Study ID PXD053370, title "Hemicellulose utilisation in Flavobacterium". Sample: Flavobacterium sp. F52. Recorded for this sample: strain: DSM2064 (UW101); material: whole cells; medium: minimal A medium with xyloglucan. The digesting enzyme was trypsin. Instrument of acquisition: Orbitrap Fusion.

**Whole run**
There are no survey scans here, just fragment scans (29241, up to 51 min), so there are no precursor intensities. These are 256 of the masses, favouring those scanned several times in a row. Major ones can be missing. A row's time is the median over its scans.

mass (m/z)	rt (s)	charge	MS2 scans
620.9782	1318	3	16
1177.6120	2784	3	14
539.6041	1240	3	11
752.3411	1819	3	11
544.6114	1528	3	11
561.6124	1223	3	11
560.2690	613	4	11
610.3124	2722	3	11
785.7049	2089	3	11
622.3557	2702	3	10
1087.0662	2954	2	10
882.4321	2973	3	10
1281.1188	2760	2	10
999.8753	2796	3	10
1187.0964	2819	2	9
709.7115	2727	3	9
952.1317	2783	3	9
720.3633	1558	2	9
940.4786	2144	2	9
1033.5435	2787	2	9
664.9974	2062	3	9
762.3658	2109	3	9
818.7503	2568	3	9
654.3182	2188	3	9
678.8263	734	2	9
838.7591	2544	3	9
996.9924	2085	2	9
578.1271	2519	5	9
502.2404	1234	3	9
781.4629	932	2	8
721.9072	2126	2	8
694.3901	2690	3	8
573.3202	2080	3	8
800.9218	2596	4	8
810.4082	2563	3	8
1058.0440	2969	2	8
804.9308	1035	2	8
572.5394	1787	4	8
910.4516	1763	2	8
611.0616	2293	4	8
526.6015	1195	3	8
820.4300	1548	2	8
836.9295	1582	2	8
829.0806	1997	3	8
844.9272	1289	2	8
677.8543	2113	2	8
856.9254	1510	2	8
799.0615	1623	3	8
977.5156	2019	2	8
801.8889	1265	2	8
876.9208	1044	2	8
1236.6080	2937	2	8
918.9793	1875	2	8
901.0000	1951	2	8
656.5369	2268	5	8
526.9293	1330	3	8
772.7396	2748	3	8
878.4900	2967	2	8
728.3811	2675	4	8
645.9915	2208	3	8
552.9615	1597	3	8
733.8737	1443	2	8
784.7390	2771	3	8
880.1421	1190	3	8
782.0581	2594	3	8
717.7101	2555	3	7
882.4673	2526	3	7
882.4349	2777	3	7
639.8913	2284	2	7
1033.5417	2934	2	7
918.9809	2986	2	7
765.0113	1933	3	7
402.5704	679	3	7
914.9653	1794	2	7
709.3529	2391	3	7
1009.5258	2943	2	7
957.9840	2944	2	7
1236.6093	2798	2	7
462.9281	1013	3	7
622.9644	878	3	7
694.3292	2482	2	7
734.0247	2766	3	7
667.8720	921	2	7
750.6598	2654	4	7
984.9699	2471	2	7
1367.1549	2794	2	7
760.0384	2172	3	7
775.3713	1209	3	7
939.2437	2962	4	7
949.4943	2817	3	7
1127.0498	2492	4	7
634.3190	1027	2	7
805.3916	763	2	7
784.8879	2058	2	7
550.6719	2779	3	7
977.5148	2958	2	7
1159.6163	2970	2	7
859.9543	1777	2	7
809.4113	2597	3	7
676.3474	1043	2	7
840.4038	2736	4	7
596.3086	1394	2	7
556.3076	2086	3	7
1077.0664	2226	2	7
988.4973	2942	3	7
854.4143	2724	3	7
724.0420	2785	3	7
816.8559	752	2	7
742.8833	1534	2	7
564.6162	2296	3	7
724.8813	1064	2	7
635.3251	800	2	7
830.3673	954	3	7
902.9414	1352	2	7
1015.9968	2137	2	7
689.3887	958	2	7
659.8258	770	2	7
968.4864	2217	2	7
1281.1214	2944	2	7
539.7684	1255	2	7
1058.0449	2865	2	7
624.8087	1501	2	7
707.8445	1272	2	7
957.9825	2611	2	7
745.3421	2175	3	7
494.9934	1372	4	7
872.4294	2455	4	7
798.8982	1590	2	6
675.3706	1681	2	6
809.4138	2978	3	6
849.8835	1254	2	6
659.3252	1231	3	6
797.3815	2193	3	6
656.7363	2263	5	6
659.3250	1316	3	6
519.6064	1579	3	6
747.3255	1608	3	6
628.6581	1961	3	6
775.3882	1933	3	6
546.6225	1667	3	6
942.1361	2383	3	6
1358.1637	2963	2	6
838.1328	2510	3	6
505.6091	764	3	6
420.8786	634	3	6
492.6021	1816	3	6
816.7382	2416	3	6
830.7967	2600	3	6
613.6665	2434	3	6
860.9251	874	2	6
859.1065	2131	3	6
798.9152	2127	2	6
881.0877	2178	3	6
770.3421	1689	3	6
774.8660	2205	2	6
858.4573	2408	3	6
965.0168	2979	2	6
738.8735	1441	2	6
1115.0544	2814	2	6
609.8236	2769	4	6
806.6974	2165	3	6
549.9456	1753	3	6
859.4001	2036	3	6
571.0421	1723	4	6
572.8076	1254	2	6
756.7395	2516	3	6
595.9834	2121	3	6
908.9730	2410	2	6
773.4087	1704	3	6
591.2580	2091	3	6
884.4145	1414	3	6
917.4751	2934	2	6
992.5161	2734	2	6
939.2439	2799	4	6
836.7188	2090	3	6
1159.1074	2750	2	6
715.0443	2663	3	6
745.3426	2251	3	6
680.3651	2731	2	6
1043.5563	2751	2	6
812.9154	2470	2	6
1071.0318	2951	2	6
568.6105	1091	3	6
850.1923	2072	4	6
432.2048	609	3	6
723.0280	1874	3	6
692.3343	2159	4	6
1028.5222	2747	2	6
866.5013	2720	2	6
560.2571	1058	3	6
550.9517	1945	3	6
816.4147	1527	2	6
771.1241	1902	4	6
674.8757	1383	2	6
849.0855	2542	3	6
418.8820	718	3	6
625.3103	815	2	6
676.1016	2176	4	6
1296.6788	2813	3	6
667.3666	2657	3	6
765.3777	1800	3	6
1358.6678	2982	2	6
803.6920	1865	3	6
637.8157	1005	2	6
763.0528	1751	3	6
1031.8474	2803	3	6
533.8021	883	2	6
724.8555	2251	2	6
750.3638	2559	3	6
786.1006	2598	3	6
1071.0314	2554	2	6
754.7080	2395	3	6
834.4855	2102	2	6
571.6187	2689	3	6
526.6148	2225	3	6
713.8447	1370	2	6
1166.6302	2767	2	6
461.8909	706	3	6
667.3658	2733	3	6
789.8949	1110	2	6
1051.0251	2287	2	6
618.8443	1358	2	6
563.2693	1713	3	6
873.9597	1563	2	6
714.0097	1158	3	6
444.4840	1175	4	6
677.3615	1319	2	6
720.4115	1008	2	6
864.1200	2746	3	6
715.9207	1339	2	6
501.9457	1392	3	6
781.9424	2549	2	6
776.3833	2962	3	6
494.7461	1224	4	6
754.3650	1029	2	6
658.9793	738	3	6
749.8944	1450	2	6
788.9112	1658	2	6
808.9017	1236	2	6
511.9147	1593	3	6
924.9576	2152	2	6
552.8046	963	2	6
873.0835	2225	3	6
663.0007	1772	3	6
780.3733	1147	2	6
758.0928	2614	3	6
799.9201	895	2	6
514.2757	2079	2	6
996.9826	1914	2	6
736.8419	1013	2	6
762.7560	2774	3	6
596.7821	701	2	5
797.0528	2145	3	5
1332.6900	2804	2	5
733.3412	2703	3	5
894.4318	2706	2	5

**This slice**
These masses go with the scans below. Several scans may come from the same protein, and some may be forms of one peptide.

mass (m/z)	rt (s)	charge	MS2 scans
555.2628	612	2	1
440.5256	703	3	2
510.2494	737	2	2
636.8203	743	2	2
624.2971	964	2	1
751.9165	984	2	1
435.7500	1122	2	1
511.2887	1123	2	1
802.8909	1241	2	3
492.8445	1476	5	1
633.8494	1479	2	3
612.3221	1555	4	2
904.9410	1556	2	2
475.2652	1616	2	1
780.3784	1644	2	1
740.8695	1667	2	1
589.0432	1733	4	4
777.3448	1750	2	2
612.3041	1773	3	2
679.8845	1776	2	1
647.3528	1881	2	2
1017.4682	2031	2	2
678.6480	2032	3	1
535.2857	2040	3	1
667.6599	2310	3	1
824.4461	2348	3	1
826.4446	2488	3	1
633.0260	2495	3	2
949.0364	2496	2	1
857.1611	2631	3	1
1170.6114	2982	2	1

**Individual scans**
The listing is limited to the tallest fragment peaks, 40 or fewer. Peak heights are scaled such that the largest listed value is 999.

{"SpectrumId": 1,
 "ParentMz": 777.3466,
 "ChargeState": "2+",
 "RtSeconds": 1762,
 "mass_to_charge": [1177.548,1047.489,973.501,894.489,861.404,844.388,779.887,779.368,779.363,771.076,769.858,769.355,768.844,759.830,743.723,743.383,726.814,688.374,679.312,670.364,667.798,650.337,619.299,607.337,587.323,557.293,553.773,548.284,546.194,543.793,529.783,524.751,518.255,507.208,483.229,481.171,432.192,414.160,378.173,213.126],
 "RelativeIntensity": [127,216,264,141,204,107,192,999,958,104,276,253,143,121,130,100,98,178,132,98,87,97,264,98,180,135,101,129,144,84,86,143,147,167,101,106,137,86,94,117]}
Sequences that fit: {"TFEEWNQTDDLR": "near certain"}
From: 6-phosphogluconate dehydrogenase, decarboxylating (gndA, A0AAC9GK90, Flavobacterium anhuiense)
Matched peaks:
378.173,b3
507.208,b4
518.255,y4
619.299,y5
726.814,y11^2
768.844,precursor-NH3^2
844.388,y7-NH3
861.404,y7
1047.489,y8

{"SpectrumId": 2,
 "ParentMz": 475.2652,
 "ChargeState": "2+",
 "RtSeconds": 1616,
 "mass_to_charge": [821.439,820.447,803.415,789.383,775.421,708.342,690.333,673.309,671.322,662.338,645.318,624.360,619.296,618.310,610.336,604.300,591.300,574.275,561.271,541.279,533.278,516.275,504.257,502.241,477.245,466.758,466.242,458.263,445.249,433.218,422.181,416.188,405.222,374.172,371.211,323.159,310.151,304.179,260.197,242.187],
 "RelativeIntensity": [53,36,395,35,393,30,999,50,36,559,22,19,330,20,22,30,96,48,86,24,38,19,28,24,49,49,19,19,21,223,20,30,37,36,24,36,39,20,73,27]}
Sequences that fit: {"RFEWALK": "very likely"}
Matched peaks:
242.187,y2-H2O
260.197,y2
304.179,b2
310.151,b4^2
405.222,a3
416.188,b3-NH3
433.218,b3
591.300,a4
619.296,b4
662.338,a5
673.309,b5-NH3
690.333,b5
775.421,a6
803.415,b6

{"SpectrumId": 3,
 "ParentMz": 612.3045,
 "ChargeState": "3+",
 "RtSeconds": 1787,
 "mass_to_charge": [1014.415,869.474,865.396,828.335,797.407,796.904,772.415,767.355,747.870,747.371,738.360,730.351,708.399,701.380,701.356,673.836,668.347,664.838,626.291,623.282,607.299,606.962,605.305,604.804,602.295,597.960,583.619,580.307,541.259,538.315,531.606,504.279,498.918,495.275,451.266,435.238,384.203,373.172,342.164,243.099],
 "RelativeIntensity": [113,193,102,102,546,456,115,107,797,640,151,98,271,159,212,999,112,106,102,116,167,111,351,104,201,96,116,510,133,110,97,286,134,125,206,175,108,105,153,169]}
Sequences that fit: {"[+26.0157]-SEVFHSDEGLKEYIR": "likely"}
From: DNA gyrase subunit B (gyrB_2, A0A1G5EI37, Flavobacterium anhuiense), if the peptide is right
Matched peaks:
243.099,b2
342.164,b3
384.203,VFH internal
451.266,y3
495.275,y8-H2O^2
504.279,y8^2
531.606,y13^3
580.307,y4
605.305,y10^2
626.291,b5
664.838,y11-H2O^2
673.836,y11^2
708.399,y5
738.360,y12-H2O^2
747.371,y12^2
747.870,y12^2 iso1
796.904,y13^2
797.407,y13^2 iso1
1014.415,b9

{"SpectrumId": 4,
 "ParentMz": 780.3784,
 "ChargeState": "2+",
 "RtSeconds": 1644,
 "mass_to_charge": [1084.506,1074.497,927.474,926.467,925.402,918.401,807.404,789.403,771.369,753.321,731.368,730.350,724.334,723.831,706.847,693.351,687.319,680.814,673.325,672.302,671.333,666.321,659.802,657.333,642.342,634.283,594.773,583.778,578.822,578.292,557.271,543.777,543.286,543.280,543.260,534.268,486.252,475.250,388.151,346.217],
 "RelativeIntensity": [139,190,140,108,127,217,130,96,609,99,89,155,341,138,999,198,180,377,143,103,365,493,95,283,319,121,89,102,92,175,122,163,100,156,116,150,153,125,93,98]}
Sequences that fit: {"IDKEGVFHTQWAE": "near certain"}
From: 6-phosphogluconate dehydrogenase, decarboxylating (gndA, A0AAC9GK90, Flavobacterium anhuiense)
Matched peaks:
486.252,b4
543.280,b5
578.292,b10^2
634.283,y5
642.342,b6
666.321,y11^2
671.333,b11^2
706.847,b12^2
723.831,y12^2
753.321,y6-H2O
771.369,precursor-H2O^2
789.403,b7
918.401,y7
926.467,b8
1074.497,y9

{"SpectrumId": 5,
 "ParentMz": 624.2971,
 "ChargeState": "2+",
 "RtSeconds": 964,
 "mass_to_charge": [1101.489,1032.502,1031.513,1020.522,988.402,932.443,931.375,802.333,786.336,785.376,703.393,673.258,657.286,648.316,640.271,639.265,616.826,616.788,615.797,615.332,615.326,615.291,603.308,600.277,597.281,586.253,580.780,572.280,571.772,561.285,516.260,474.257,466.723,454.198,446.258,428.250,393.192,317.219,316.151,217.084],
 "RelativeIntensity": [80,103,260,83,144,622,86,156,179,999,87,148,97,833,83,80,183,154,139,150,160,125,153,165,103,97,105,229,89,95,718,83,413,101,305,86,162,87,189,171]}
Sequences that fit: {"SEVFHSDEGLK": "near certain"}
From: DNA gyrase subunit B (gyrB_2, A0A1G5EI37, Flavobacterium anhuiense)
Matched peaks:
217.084,b2
316.151,b3
317.219,y3
393.192,y7^2
428.250,y4-H2O
446.258,y4
466.723,y8^2
516.260,y9^2
561.285,y5
571.772,y10-H2O^2
572.280,a5
580.780,y10^2
600.277,b5
615.291,precursor-H2O^2
615.797,precursor-H2O^2 iso1
648.316,y6
785.376,y7
802.333,b7
931.375,b8
932.443,y8
988.402,b9
1031.513,y9
1101.489,b10

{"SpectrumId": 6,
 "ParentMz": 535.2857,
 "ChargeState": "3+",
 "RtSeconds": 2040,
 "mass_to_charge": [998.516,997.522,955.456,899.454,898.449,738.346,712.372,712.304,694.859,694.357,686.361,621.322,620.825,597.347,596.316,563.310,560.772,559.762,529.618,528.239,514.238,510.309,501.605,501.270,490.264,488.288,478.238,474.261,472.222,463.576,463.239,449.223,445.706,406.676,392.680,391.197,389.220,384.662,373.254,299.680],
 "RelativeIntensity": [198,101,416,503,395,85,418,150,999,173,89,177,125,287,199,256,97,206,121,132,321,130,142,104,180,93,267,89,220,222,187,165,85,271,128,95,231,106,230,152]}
Sequences that fit: unknown
Several fragments fit a peptide of similar m/z: TLFDKVWDSHVVR (3+, m/z 534.62): y3 373.254, y5 597.347, y6 712.372, y7 898.449, y8 997.522

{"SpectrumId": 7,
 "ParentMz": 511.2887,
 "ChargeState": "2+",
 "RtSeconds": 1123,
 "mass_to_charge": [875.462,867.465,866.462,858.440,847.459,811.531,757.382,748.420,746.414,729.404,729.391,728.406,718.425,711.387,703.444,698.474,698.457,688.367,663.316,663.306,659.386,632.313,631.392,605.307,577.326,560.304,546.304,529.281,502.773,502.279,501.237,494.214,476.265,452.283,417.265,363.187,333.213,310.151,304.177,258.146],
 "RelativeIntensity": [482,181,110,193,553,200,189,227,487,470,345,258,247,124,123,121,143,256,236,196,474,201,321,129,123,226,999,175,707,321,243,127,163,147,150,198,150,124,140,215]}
Sequences that fit: {"RFLELSEK": "toss-up", "RFIELSEK": "toss-up"}
From: 6-phosphogluconate dehydrogenase, decarboxylating (gndA, A0AAC9GK90, Flavobacterium anhuiense)
Matched peaks for the leading candidate:
258.146,y2-H2O
304.177,b2
363.187,y3
417.265,b3
476.265,y4
502.279,precursor-H2O^2
502.773,precursor-NH3^2
529.281,b4-NH3
546.304,b4
605.307,y5
631.392,a5
659.386,b5
718.425,a6
728.406,b6-H2O
729.391,b6-NH3
746.414,b6
847.459,y7-H2O
858.440,b7-NH3
875.462,b7

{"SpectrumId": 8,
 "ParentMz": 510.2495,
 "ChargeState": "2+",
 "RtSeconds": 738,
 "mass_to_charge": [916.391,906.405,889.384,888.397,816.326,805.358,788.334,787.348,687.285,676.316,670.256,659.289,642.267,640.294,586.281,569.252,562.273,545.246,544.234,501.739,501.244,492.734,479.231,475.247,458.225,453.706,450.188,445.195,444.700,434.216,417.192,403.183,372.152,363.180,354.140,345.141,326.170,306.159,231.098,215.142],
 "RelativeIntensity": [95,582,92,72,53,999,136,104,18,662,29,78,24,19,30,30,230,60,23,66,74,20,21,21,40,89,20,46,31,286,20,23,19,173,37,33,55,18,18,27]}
Sequences that fit: {"LTENQAGMR": "near certain"}
From: 6-phosphogluconate dehydrogenase, decarboxylating (gndA, A0AAC9GK90, Flavobacterium anhuiense)
Matched peaks:
231.098,TE internal
306.159,y2
326.170,b3-H2O
345.141,TEN internal
354.140,ENQ-H2O internal
363.180,y3
372.152,ENQ internal
403.183,y7^2
417.192,y4-NH3
434.216,y4
444.700,y8-H2O^2
445.195,y8-NH3^2
453.706,y8^2
458.225,b4
501.244,precursor-H2O^2
501.739,precursor-NH3^2
545.246,y5-NH3
562.273,y5
569.252,b5-NH3
586.281,b5
640.294,b6-NH3
659.289,y6-NH3
676.316,y6
787.348,y7-H2O
788.334,y7-NH3
805.358,y7
888.397,y8-H2O
889.384,y8-NH3
906.405,y8

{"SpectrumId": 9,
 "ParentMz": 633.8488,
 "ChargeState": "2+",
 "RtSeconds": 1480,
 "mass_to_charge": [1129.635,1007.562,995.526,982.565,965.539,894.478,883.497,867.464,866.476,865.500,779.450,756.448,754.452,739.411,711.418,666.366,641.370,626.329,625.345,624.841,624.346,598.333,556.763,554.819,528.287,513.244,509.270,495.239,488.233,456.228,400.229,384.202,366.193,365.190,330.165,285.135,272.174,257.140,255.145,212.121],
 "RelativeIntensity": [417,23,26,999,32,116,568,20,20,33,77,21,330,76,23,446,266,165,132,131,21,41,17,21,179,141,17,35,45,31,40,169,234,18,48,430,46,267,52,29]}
Sequences that fit: {"HFVELIQQPR": "near certain"}
From: 6-phosphogluconate dehydrogenase, decarboxylating (gndA, A0AAC9GK90, Flavobacterium anhuiense)
Matched peaks:
255.145,y2-NH3
257.140,a2
272.174,y2
285.135,b2
366.193,b3-H2O
384.202,b3
400.229,y3
495.239,b4-H2O
513.244,b4
528.287,y4
598.333,a5
624.346,y5-NH3
624.841,precursor-H2O^2
625.345,precursor-H2O^2 iso1
626.329,b5
641.370,y5
711.418,a6
739.411,b6
754.452,y6
866.476,y7-NH3
867.464,b7
883.497,y7
965.539,y8-NH3
982.565,y8
995.526,b8
1129.635,y9

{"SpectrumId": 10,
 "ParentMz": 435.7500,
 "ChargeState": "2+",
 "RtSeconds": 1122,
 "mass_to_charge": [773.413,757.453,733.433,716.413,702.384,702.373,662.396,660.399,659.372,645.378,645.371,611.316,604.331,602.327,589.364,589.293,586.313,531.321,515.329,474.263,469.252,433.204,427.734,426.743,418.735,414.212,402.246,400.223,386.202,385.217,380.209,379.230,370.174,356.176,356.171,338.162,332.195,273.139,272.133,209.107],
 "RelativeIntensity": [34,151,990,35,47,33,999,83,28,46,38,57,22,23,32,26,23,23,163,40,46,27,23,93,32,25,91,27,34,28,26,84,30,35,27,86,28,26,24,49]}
Sequences that fit: {"HAFLLNR": "near certain"}
Matched peaks:
272.133,y2-NH3
332.195,AFL internal
338.162,b3-H2O
356.171,b3
385.217,y3-NH3
402.246,y3
426.743,precursor-H2O^2
469.252,b4
515.329,y4
645.371,y5-NH3
662.396,y5
716.413,y6-NH3
733.433,y6

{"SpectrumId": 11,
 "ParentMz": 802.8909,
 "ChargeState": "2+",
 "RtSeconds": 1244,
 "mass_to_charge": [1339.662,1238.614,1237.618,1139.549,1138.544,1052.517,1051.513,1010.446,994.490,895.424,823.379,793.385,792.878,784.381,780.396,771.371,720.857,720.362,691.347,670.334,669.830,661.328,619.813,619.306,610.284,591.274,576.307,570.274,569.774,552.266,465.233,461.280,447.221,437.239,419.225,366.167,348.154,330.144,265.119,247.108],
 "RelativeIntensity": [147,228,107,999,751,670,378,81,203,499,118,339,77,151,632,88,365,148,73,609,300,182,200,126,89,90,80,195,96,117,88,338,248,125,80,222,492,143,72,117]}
Sequences that fit: unknown
Several fragments fit a peptide of similar m/z: YTTVSGVDGFDGTRK (2+, m/z 801.89): b2 265.119, b3 366.167, y4 461.280, b4 465.233, b5 552.266, y5 576.307, y7 780.396, b8 823.379, y8 895.424, y9 994.490, y10 1051.513, y11 1138.544, y12 1237.618

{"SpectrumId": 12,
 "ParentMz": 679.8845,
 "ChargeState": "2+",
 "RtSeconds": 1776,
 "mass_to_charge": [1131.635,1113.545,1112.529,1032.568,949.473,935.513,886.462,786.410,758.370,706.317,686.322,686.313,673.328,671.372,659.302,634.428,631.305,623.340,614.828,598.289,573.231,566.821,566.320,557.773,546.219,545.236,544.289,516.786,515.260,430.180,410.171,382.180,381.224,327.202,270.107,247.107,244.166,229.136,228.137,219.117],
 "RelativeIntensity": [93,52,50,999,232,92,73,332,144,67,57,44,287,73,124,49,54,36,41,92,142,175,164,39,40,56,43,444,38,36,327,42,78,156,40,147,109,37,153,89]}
Sequences that fit: {"INVPGDEFLVKK": "very likely"}
Matched peaks:
228.137,b2
270.107,PGD internal
327.202,b3
516.786,y9^2
546.219,PGDEF internal
566.320,y10^2
566.821,y10^2 iso1
614.828,y11-NH3^2
623.340,y11^2
634.428,y5
659.302,PGDEFL internal
671.372,precursor-NH3^2
935.513,y8
1032.568,y9
1131.635,y10

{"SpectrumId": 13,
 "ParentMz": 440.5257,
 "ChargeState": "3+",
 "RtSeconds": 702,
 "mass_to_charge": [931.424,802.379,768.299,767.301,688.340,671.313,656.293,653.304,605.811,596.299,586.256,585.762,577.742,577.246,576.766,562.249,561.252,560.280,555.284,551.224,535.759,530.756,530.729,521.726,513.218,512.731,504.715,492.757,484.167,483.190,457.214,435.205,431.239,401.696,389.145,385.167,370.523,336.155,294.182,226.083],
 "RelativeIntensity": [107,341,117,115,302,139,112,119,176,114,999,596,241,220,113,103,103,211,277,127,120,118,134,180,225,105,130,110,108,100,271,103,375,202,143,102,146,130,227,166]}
Sequences that fit: {"MQEENQEHFK": "near certain"}
Matched peaks:
294.182,y2
336.155,y5-NH3^2
389.145,b3
401.696,y6^2
431.239,y3
457.214,y7-H2O^2
521.726,y8-H2O^2
530.729,y8^2
560.280,y4
585.762,y9-H2O^2
586.256,y9-NH3^2
671.313,y5-NH3
688.340,y5
802.379,y6
931.424,y7

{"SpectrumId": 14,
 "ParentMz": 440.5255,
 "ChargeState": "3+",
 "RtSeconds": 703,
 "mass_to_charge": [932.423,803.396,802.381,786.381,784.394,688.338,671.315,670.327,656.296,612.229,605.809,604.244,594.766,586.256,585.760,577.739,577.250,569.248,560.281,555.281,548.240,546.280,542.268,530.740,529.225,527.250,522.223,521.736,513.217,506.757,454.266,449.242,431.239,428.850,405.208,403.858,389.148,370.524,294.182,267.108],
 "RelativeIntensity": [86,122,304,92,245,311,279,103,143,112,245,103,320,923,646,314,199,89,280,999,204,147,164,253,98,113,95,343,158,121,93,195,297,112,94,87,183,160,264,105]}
Same precursor as scan 13 and at about the same time. Recurring here: scan 13's b3, y2, y3, y4, y5, y6 and y8^2.
Sequences that fit: {"MQEENQEHFK": "near certain"}
Matched peaks:
267.108,EH internal
294.182,y2
389.148,b3
431.239,y3
521.736,y8-H2O^2
522.223,y8-NH3^2
530.740,y8^2
542.268,y4-H2O
560.281,y4
585.760,y9-H2O^2
586.256,y9-NH3^2
594.766,y9^2
670.327,y5-H2O
671.315,y5-NH3
688.338,y5
802.381,y6

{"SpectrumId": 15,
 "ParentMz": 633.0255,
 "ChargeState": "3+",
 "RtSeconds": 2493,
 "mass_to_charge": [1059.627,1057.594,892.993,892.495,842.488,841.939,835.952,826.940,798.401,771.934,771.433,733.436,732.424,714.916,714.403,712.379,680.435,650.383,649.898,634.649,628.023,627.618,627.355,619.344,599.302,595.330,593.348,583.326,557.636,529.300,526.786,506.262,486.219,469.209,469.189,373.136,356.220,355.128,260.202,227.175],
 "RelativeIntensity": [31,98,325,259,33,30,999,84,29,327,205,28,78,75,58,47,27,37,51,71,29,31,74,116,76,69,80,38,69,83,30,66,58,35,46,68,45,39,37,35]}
Sequences that fit: {"LLENEIKPDIIIMDLK": "near certain"}
Matched peaks:
227.175,b2
356.220,b3
373.136,ENE internal
486.219,LENE internal
506.262,y4
526.786,b9^2
529.300,y9^2
557.636,y14^3
583.326,b10^2
593.348,y10^2
595.330,y15^3
599.302,b5
619.344,y5
627.355,precursor-NH3^3
649.898,y11^2
712.379,b6
714.403,y12^2
732.424,y6
771.433,y13^2
771.934,y13^2 iso1
826.940,y14-H2O^2
835.952,y14^2
892.495,y15^2
892.993,y15^2 iso1
1057.594,y9

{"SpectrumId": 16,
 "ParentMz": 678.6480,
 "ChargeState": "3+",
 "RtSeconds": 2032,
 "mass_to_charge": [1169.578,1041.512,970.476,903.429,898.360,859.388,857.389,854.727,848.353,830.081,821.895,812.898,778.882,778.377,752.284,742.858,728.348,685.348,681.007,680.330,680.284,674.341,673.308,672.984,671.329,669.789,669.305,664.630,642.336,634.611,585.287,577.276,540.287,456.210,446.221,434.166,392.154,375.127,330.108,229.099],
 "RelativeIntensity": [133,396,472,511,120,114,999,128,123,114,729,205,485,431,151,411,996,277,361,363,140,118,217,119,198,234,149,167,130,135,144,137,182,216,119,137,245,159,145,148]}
Sequences that fit: {"NNYSADSIQALEGMEHVR": "near certain"}
From: DNA gyrase subunit B (gyrB_2, A0A1G5EI37, Flavobacterium anhuiense)
Matched peaks:
375.127,b3-NH3
392.154,b3
540.287,y4
585.287,y10^2
671.329,y5
685.348,y12^2
728.348,y6
742.858,y13^2
752.284,b7
778.377,y14^2
778.882,y14^2 iso1
812.898,y15-H2O^2
821.895,y15^2
857.389,y7
903.429,y16^2
970.476,y8
1041.512,y9
1169.578,y10

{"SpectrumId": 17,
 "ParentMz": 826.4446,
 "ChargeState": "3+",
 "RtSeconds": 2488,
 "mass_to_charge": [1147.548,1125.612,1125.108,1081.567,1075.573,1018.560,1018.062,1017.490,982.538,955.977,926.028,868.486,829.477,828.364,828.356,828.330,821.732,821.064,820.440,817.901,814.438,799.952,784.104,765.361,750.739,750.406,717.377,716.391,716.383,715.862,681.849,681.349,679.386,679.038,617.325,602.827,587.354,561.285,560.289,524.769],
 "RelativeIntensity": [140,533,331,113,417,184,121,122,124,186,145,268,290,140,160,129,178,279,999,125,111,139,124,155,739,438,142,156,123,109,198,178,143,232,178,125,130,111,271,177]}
Sequences that fit: {"EVVDADIHQIIEASKIEGELIR": "near certain"}
Matched peaks:
587.354,y5
617.325,b11^2
679.386,y12^2
681.849,b12^2
716.391,y6
750.406,y20^3
750.739,y20^3 iso1
799.952,y14^2
820.440,precursor-H2O^3
829.477,y7
868.486,y15^2
982.538,y17^2
1018.062,y18^2
1018.560,y18^2 iso1
1075.573,y19^2
1125.108,y20^2
1125.612,y20^2 iso1

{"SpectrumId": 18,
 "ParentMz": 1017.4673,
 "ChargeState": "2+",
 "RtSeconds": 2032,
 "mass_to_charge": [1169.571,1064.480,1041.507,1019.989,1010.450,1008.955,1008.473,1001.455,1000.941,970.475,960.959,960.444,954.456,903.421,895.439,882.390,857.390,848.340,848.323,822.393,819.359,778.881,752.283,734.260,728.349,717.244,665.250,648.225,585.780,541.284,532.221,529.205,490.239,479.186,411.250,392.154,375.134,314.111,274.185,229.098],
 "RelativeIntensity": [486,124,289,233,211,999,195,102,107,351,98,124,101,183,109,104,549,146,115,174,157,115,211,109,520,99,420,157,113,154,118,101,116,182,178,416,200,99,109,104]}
Same neutral mass as scan 16, at another charge and at about the same time. Shared peaks include that scan's b3, b7, y6, y7, y8, y9, y10 and y16^2.
Sequences that fit: {"NNYSADSIQALEGMEHVR": "near certain"}
From: DNA gyrase subunit B (gyrB_2, A0A1G5EI37, Flavobacterium anhuiense)
Matched peaks:
274.185,y2
392.154,b3
411.250,y3
479.186,b4
648.225,b6-NH3
665.250,b6
728.349,y6
752.283,b7
848.340,b8-NH3
857.390,y7
903.421,y16^2
960.444,y17^2
970.475,y8
1008.955,precursor-NH3^2
1041.507,y9
1169.571,y10

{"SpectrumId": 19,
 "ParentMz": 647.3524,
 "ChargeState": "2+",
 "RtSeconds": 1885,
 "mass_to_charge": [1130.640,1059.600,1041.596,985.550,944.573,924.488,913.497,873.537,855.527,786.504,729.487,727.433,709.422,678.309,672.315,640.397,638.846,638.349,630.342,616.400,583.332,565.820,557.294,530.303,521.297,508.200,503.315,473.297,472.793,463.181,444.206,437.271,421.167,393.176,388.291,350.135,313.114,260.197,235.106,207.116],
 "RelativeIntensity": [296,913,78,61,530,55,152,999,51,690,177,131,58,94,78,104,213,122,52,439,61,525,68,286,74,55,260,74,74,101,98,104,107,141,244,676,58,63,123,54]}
Sequences that fit: {"YADASGLLDKLK": "near certain"}
From: a variant or close relative of DNA gyrase subunit B (gyrB_2, A0A1G5EI37, Flavobacterium anhuiense)
Matched peaks:
235.106,b2
260.197,y2
350.135,b3
388.291,y3
393.176,a4
421.167,b4
437.271,y8^2
472.793,y9^2
473.297,y9^2 iso1
503.315,y4
508.200,b5
521.297,y10-H2O^2
530.303,y10^2
565.820,y11^2
616.400,y5
638.349,precursor-H2O^2
638.846,precursor-NH3^2
678.309,b7
729.487,y6
786.504,y7
855.527,y8-H2O
873.537,y8
944.573,y9
1041.596,y10-H2O
1059.600,y10
1130.640,y11

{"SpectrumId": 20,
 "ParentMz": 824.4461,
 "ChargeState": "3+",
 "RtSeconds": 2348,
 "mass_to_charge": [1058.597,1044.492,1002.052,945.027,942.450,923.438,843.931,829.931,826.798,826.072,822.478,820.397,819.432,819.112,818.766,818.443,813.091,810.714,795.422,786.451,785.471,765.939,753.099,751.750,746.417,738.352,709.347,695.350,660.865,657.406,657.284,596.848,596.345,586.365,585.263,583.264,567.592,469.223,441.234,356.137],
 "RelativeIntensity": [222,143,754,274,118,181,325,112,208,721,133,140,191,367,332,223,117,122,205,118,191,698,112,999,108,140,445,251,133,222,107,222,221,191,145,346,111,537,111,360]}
Sequences that fit: {"SMHLNASSIPIEHGLVQAGIALGR": "very likely"}
Matched peaks:
356.137,b3
469.223,b4
583.264,b5
586.365,y6
596.345,y12^2
596.848,y12^2 iso1
657.406,y7
660.865,y13^2
709.347,b13^2
751.750,y22^3
765.939,y15^2
785.471,y8
818.443,precursor-H2O^3
818.766,precursor-NH3^3
822.478,y16^2
843.931,b16^2
923.438,b9-H2O
945.027,y19^2
1002.052,y20^2
1058.597,y21^2

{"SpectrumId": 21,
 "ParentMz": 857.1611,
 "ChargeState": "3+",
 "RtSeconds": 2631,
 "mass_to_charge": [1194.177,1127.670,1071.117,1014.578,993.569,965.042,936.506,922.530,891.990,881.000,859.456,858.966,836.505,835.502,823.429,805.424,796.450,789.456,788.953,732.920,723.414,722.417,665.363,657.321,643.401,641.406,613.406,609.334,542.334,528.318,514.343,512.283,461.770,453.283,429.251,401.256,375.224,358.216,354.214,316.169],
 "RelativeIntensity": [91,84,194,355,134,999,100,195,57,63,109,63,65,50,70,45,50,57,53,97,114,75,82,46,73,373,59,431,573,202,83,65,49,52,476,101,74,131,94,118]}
Sequences that fit: {"AIMLLVPAGKPVDSAIASLLPHLDK": "near certain"}
From: 6-phosphogluconate dehydrogenase, decarboxylating (gndA, A0AAC9GK90, Flavobacterium anhuiense)
Matched peaks:
316.169,b3
354.214,PAGK internal
358.216,IML internal
375.224,y3
401.256,a4
429.251,b4
461.770,y8^2
512.283,y4
514.343,a5
542.334,b5
609.334,y5
613.406,a6
641.406,b6
722.417,y6
723.414,b15-H2O^2
788.953,b16^2
789.456,b16^2 iso1
835.502,y7
881.000,y17^2
922.530,y8
965.042,y19^2
993.569,y9
1014.578,y20^2
1071.117,y21^2
1127.670,y22^2

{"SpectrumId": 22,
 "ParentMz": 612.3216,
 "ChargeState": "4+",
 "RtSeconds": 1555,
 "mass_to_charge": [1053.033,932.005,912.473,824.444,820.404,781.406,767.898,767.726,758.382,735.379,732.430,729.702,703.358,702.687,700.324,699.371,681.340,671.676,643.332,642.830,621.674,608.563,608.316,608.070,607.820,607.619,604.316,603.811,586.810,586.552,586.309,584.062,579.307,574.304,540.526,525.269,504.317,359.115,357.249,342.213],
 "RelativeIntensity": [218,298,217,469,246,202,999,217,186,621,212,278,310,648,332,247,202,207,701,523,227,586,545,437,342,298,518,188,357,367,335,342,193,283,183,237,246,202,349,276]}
Sequences that fit: {"NKVDENVIHIHGDKDEVFPIK": "near certain"}
Matched peaks:
342.213,b3
357.249,y3
504.317,y4
525.269,b9^2
574.304,y10^2
607.820,precursor-H2O^4
608.070,precursor-NH3^4
608.316,precursor-NH3^4 iso1
608.563,precursor-NH3^4 iso2
642.830,y11^2
643.332,y11^2 iso1
699.371,y12^2
700.324,b6
729.702,b19^3
732.430,y6
735.379,y19^3
767.898,y13^2
824.444,y14^2
912.473,b8
1053.033,y18^2

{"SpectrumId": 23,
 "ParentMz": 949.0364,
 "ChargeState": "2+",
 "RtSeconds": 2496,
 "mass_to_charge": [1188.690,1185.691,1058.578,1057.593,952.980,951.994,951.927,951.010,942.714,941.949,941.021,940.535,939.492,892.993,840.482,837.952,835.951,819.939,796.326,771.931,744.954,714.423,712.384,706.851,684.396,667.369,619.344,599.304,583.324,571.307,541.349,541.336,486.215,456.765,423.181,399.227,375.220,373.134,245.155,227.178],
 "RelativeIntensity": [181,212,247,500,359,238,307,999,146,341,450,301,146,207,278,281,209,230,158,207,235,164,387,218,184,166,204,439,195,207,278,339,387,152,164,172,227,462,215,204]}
Same neutral mass as scan 15, at another charge and at about the same time. Shared peaks include scan 15's b2, b5, b6, b10^2, y5, y9 and y14^2.
Sequences that fit: {"LLENEIKPDIIIMDLK": "near certain"}
Matched peaks:
227.178,b2
373.134,ENE internal
375.220,y3
486.215,LENE internal
571.307,a5
583.324,b10^2
599.304,b5
619.344,y5
712.384,b6
714.423,y12^2
835.951,y14^2
840.482,b7
940.535,precursor-NH3^2
1057.593,y9
1185.691,y10

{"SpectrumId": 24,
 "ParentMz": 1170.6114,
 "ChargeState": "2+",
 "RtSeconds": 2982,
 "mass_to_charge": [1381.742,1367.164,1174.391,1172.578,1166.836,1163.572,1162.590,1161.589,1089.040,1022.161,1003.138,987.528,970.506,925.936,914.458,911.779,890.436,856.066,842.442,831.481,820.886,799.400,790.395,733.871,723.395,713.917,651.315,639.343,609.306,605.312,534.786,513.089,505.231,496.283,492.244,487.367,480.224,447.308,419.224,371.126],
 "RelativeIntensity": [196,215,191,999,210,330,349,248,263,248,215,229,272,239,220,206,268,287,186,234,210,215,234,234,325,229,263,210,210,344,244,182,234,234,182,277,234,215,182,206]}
Sequences that fit: {"NLLLNIASHNFAAAGLDLDTEK": "toss-up"}
From: 6-phosphogluconate dehydrogenase, decarboxylating (gndA, A0AAC9GK90, Flavobacterium anhuiense), if the peptide is right
Matched peaks:
605.312,y5
890.436,y8
1089.040,b21-NH3^2
1161.589,precursor-H2O^2

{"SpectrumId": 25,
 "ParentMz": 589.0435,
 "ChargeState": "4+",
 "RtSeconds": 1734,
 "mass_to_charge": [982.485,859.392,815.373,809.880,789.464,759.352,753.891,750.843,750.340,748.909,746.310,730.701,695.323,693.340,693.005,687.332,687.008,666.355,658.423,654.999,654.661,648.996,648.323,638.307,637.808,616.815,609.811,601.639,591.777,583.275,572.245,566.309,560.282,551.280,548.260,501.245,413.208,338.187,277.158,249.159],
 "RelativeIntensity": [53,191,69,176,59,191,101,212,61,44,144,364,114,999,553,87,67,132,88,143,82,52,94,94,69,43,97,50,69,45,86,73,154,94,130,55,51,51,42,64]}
Sequences that fit: {"YLDGNREPIISHVISMDHEK": "near certain"}
From: DNA gyrase subunit B (gyrB_2, A0A1G5EI37, Flavobacterium anhuiense)
Matched peaks:
249.159,a2
277.158,b2
413.208,y3
548.260,y9^2
583.275,y10-NH3^2
591.777,y10^2
648.323,y11^2
654.661,y17^3
654.999,y17^3 iso1
693.005,y18^3
693.340,b18^3
730.701,y19^3
746.310,y6
859.392,y7

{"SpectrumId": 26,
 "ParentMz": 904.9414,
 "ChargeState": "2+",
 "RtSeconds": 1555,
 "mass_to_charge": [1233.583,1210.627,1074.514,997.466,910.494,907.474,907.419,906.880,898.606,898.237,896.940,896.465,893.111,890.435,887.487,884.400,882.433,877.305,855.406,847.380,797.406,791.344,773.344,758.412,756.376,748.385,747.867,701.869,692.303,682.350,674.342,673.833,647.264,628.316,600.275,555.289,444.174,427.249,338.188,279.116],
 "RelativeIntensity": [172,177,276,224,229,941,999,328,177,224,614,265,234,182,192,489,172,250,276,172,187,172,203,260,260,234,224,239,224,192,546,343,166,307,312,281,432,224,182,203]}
Sequences that fit: {"SEVFHSDEGLKEYIR": "toss-up"}
From: DNA gyrase subunit B (gyrB_2, A0A1G5EI37, Flavobacterium anhuiense), if the peptide is right
Matched peaks:
600.275,b5
673.833,y11^2

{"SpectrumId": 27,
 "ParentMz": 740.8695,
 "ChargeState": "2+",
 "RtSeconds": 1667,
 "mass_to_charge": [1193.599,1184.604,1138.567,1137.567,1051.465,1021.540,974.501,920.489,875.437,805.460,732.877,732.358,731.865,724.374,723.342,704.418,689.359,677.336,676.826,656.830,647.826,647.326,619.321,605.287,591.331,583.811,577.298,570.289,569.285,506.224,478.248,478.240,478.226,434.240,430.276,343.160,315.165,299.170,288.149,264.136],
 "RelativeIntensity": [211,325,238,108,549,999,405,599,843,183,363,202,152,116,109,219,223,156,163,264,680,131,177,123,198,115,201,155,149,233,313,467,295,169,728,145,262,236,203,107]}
Sequences that fit: {"MRPSMYIGDVGVR": "toss-up", "GEGVYVWDVDGKR with an M+1 precursor": "long shot"}
From: DNA gyrase subunit B (gyrB_2, A0A1G5EI37, Flavobacterium anhuiense), if the peptide is right
Matched peaks for the leading candidate:
288.149,b2
430.276,y4
731.865,precursor-H2O^2
732.358,precursor-NH3^2
1051.465,b9
1193.599,y11

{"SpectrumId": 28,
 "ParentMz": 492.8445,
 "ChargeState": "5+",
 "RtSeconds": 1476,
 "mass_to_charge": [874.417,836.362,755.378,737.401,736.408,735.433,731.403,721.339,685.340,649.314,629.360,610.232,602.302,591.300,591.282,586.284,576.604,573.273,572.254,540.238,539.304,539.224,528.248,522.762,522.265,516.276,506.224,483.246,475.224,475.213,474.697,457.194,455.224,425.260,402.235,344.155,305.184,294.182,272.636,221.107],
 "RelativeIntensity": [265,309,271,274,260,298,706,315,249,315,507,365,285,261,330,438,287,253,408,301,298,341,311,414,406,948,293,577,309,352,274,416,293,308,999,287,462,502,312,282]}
Sequences that fit: no confident match

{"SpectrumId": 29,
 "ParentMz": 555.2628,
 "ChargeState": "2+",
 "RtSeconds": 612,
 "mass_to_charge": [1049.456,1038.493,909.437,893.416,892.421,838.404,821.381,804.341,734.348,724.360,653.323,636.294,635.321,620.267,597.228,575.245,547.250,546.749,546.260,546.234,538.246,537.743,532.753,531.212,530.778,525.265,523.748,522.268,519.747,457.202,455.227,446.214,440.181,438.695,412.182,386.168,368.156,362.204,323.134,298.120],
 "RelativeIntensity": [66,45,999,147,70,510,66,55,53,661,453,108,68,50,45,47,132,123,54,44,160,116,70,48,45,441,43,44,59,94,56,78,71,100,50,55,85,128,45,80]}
Sequences that fit: {"AEANAQYQSK": "near certain"}
Matched peaks:
362.204,y3
368.156,b4-H2O
386.168,b4
440.181,b5-NH3
446.214,y8-H2O^2
455.227,y8^2
457.202,b5
519.747,y9^2
525.265,y4
546.260,precursor-H2O^2
546.749,precursor-NH3^2
547.250,precursor-NH3^2 iso1
635.321,y5-H2O
636.294,y5-NH3
653.323,y5
724.360,y6
821.381,y7-NH3
838.404,y7
892.421,y8-NH3
909.437,y8
1038.493,y9

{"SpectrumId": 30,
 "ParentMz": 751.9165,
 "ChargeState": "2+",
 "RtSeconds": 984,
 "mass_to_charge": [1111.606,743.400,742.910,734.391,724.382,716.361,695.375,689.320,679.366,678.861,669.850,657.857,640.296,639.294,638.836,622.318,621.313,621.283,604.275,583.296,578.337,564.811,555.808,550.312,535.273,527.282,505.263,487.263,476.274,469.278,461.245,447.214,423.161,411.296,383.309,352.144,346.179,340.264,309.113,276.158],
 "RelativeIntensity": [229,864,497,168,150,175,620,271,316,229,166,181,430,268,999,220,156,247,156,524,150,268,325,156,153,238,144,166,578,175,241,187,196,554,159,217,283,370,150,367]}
Sequences that fit: {"ILLAVNHEHTVEK": "near certain"}
Matched peaks:
276.158,y2
340.264,b3
411.296,b4
476.274,y4
555.808,b10-H2O^2
564.811,b10^2
638.836,y11^2
669.850,b12-H2O^2
678.861,b12^2
679.366,b12^2 iso1
695.375,y12^2
742.910,precursor-H2O^2
743.400,precursor-NH3^2
1111.606,b10-NH3

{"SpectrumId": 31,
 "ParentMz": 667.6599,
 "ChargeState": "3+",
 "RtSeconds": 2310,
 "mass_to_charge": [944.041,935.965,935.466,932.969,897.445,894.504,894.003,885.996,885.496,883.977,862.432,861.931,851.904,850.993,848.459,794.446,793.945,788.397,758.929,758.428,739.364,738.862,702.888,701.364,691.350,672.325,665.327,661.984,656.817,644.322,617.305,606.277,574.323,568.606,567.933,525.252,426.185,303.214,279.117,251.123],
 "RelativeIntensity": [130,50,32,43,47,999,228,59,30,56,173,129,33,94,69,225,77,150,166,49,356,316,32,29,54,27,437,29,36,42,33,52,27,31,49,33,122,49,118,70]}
Sequences that fit: {"MFFVFPSGEIQHYDKR": "very likely"}
Matched peaks:
251.123,a2
279.117,b2
303.214,y2
426.185,b3
525.252,b4
644.322,a5
656.817,y11-NH3^2
661.984,precursor-NH3^3
665.327,y11^2
672.325,b5
738.862,y12^2
739.364,y12^2 iso1
788.397,y13^2
861.931,y14^2
862.432,y14^2 iso1
935.466,y15^2
935.965,y15^2 iso1

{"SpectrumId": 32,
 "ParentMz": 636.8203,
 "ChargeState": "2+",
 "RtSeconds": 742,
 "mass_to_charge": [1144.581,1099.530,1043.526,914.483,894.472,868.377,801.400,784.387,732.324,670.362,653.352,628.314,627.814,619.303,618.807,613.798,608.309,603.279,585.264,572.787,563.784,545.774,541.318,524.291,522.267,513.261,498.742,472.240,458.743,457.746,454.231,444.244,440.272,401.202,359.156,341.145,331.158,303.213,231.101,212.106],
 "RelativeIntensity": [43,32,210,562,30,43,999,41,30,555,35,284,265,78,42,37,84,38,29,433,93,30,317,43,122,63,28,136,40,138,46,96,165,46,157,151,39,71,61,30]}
Sequences that fit: {"GATELMETHKR": "near certain"}
Matched peaks:
303.213,y2
331.158,a4
341.145,b4-H2O
359.156,b4
401.202,y6^2
440.272,y3
444.244,a5
454.231,b5-H2O
457.746,y7^2
472.240,b5
513.261,y8-H2O^2
522.267,y8^2
524.291,y4-NH3
541.318,y4
563.784,y9-H2O^2
572.787,y9^2
585.264,b6-H2O
603.279,b6
608.309,y10^2
627.814,precursor-H2O^2
628.314,precursor-H2O^2 iso1
670.362,y5
732.324,b7
801.400,y6
914.483,y7
1043.526,y8
1144.581,y9

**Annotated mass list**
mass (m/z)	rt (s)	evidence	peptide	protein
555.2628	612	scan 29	AEANAQYQSK	-
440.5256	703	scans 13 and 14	MQEENQEHFK	-
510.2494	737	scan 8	LTENQAGMR	gndA
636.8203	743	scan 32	GATELMETHKR	-
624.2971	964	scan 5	SEVFHSDEGLK	DNA gyrase subunit B (A0A1G5EI37)
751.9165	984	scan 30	ILLAVNHEHTVEK	-
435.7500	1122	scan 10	HAFLLNR	-
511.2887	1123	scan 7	RFLELSEK (I or L uncertain)	gndA
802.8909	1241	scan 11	unknown	-
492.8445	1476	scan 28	unknown	-
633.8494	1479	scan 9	HFVELIQQPR	gndA
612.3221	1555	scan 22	NKVDENVIHIHGDKDEVFPIK	-
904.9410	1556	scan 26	SEVFHSDEGLKEYIR (uncertain)	DNA gyrase subunit B (A0A1G5EI37), if the peptide is right
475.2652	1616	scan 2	RFEWALK	-
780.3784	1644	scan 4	IDKEGVFHTQWAE	gndA
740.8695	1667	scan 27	MRPSMYIGDVGVR (uncertain)	DNA gyrase subunit B (A0A1G5EI37), if the peptide is right
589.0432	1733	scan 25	YLDGNREPIISHVISMDHEK	DNA gyrase subunit B (A0A1G5EI37)
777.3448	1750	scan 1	TFEEWNQTDDLR	gndA
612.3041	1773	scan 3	[+26.0157]-SEVFHSDEGLKEYIR (uncertain)	DNA gyrase subunit B (A0A1G5EI37), if the peptide is right
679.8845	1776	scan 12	INVPGDEFLVKK	-
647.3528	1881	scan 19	YADASGLLDKLK	a variant or close relative of DNA gyrase subunit B (A0A1G5EI37)
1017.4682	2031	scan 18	NNYSADSIQALEGMEHVR	DNA gyrase subunit B (A0A1G5EI37)
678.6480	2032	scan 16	NNYSADSIQALEGMEHVR	DNA gyrase subunit B (A0A1G5EI37)
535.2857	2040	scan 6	unknown	-
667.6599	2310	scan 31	MFFVFPSGEIQHYDKR	-
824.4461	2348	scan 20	SMHLNASSIPIEHGLVQAGIALGR	-
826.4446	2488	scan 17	EVVDADIHQIIEASKIEGELIR	-
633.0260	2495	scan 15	LLENEIKPDIIIMDLK	-
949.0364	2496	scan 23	LLENEIKPDIIIMDLK	-
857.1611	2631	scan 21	AIMLLVPAGKPVDSAIASLLPHLDK	gndA
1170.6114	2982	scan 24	NLLLNIASHNFAAAGLDLDTEK (uncertain)	gndA, if the peptide is right

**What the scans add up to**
- Scans 1, 4, 7, 8, 9 and 21: 6 peptides of 6-phosphogluconate dehydrogenase, decarboxylating (gndA, A0AAC9GK90, Flavobacterium anhuiense). These scans cover residues 60-94, 112-119, 218-229, 398-406 and 457-469 of its 469 residues. Scan 24 may belong here too.
- Scans 5, 16, 18, 19 and 25: 4 peptides of DNA gyrase subunit B (gyrB_2, A0A1G5EI37, Flavobacterium anhuiense) or of its close relatives. Scans 3, 26 and 27 may belong here too.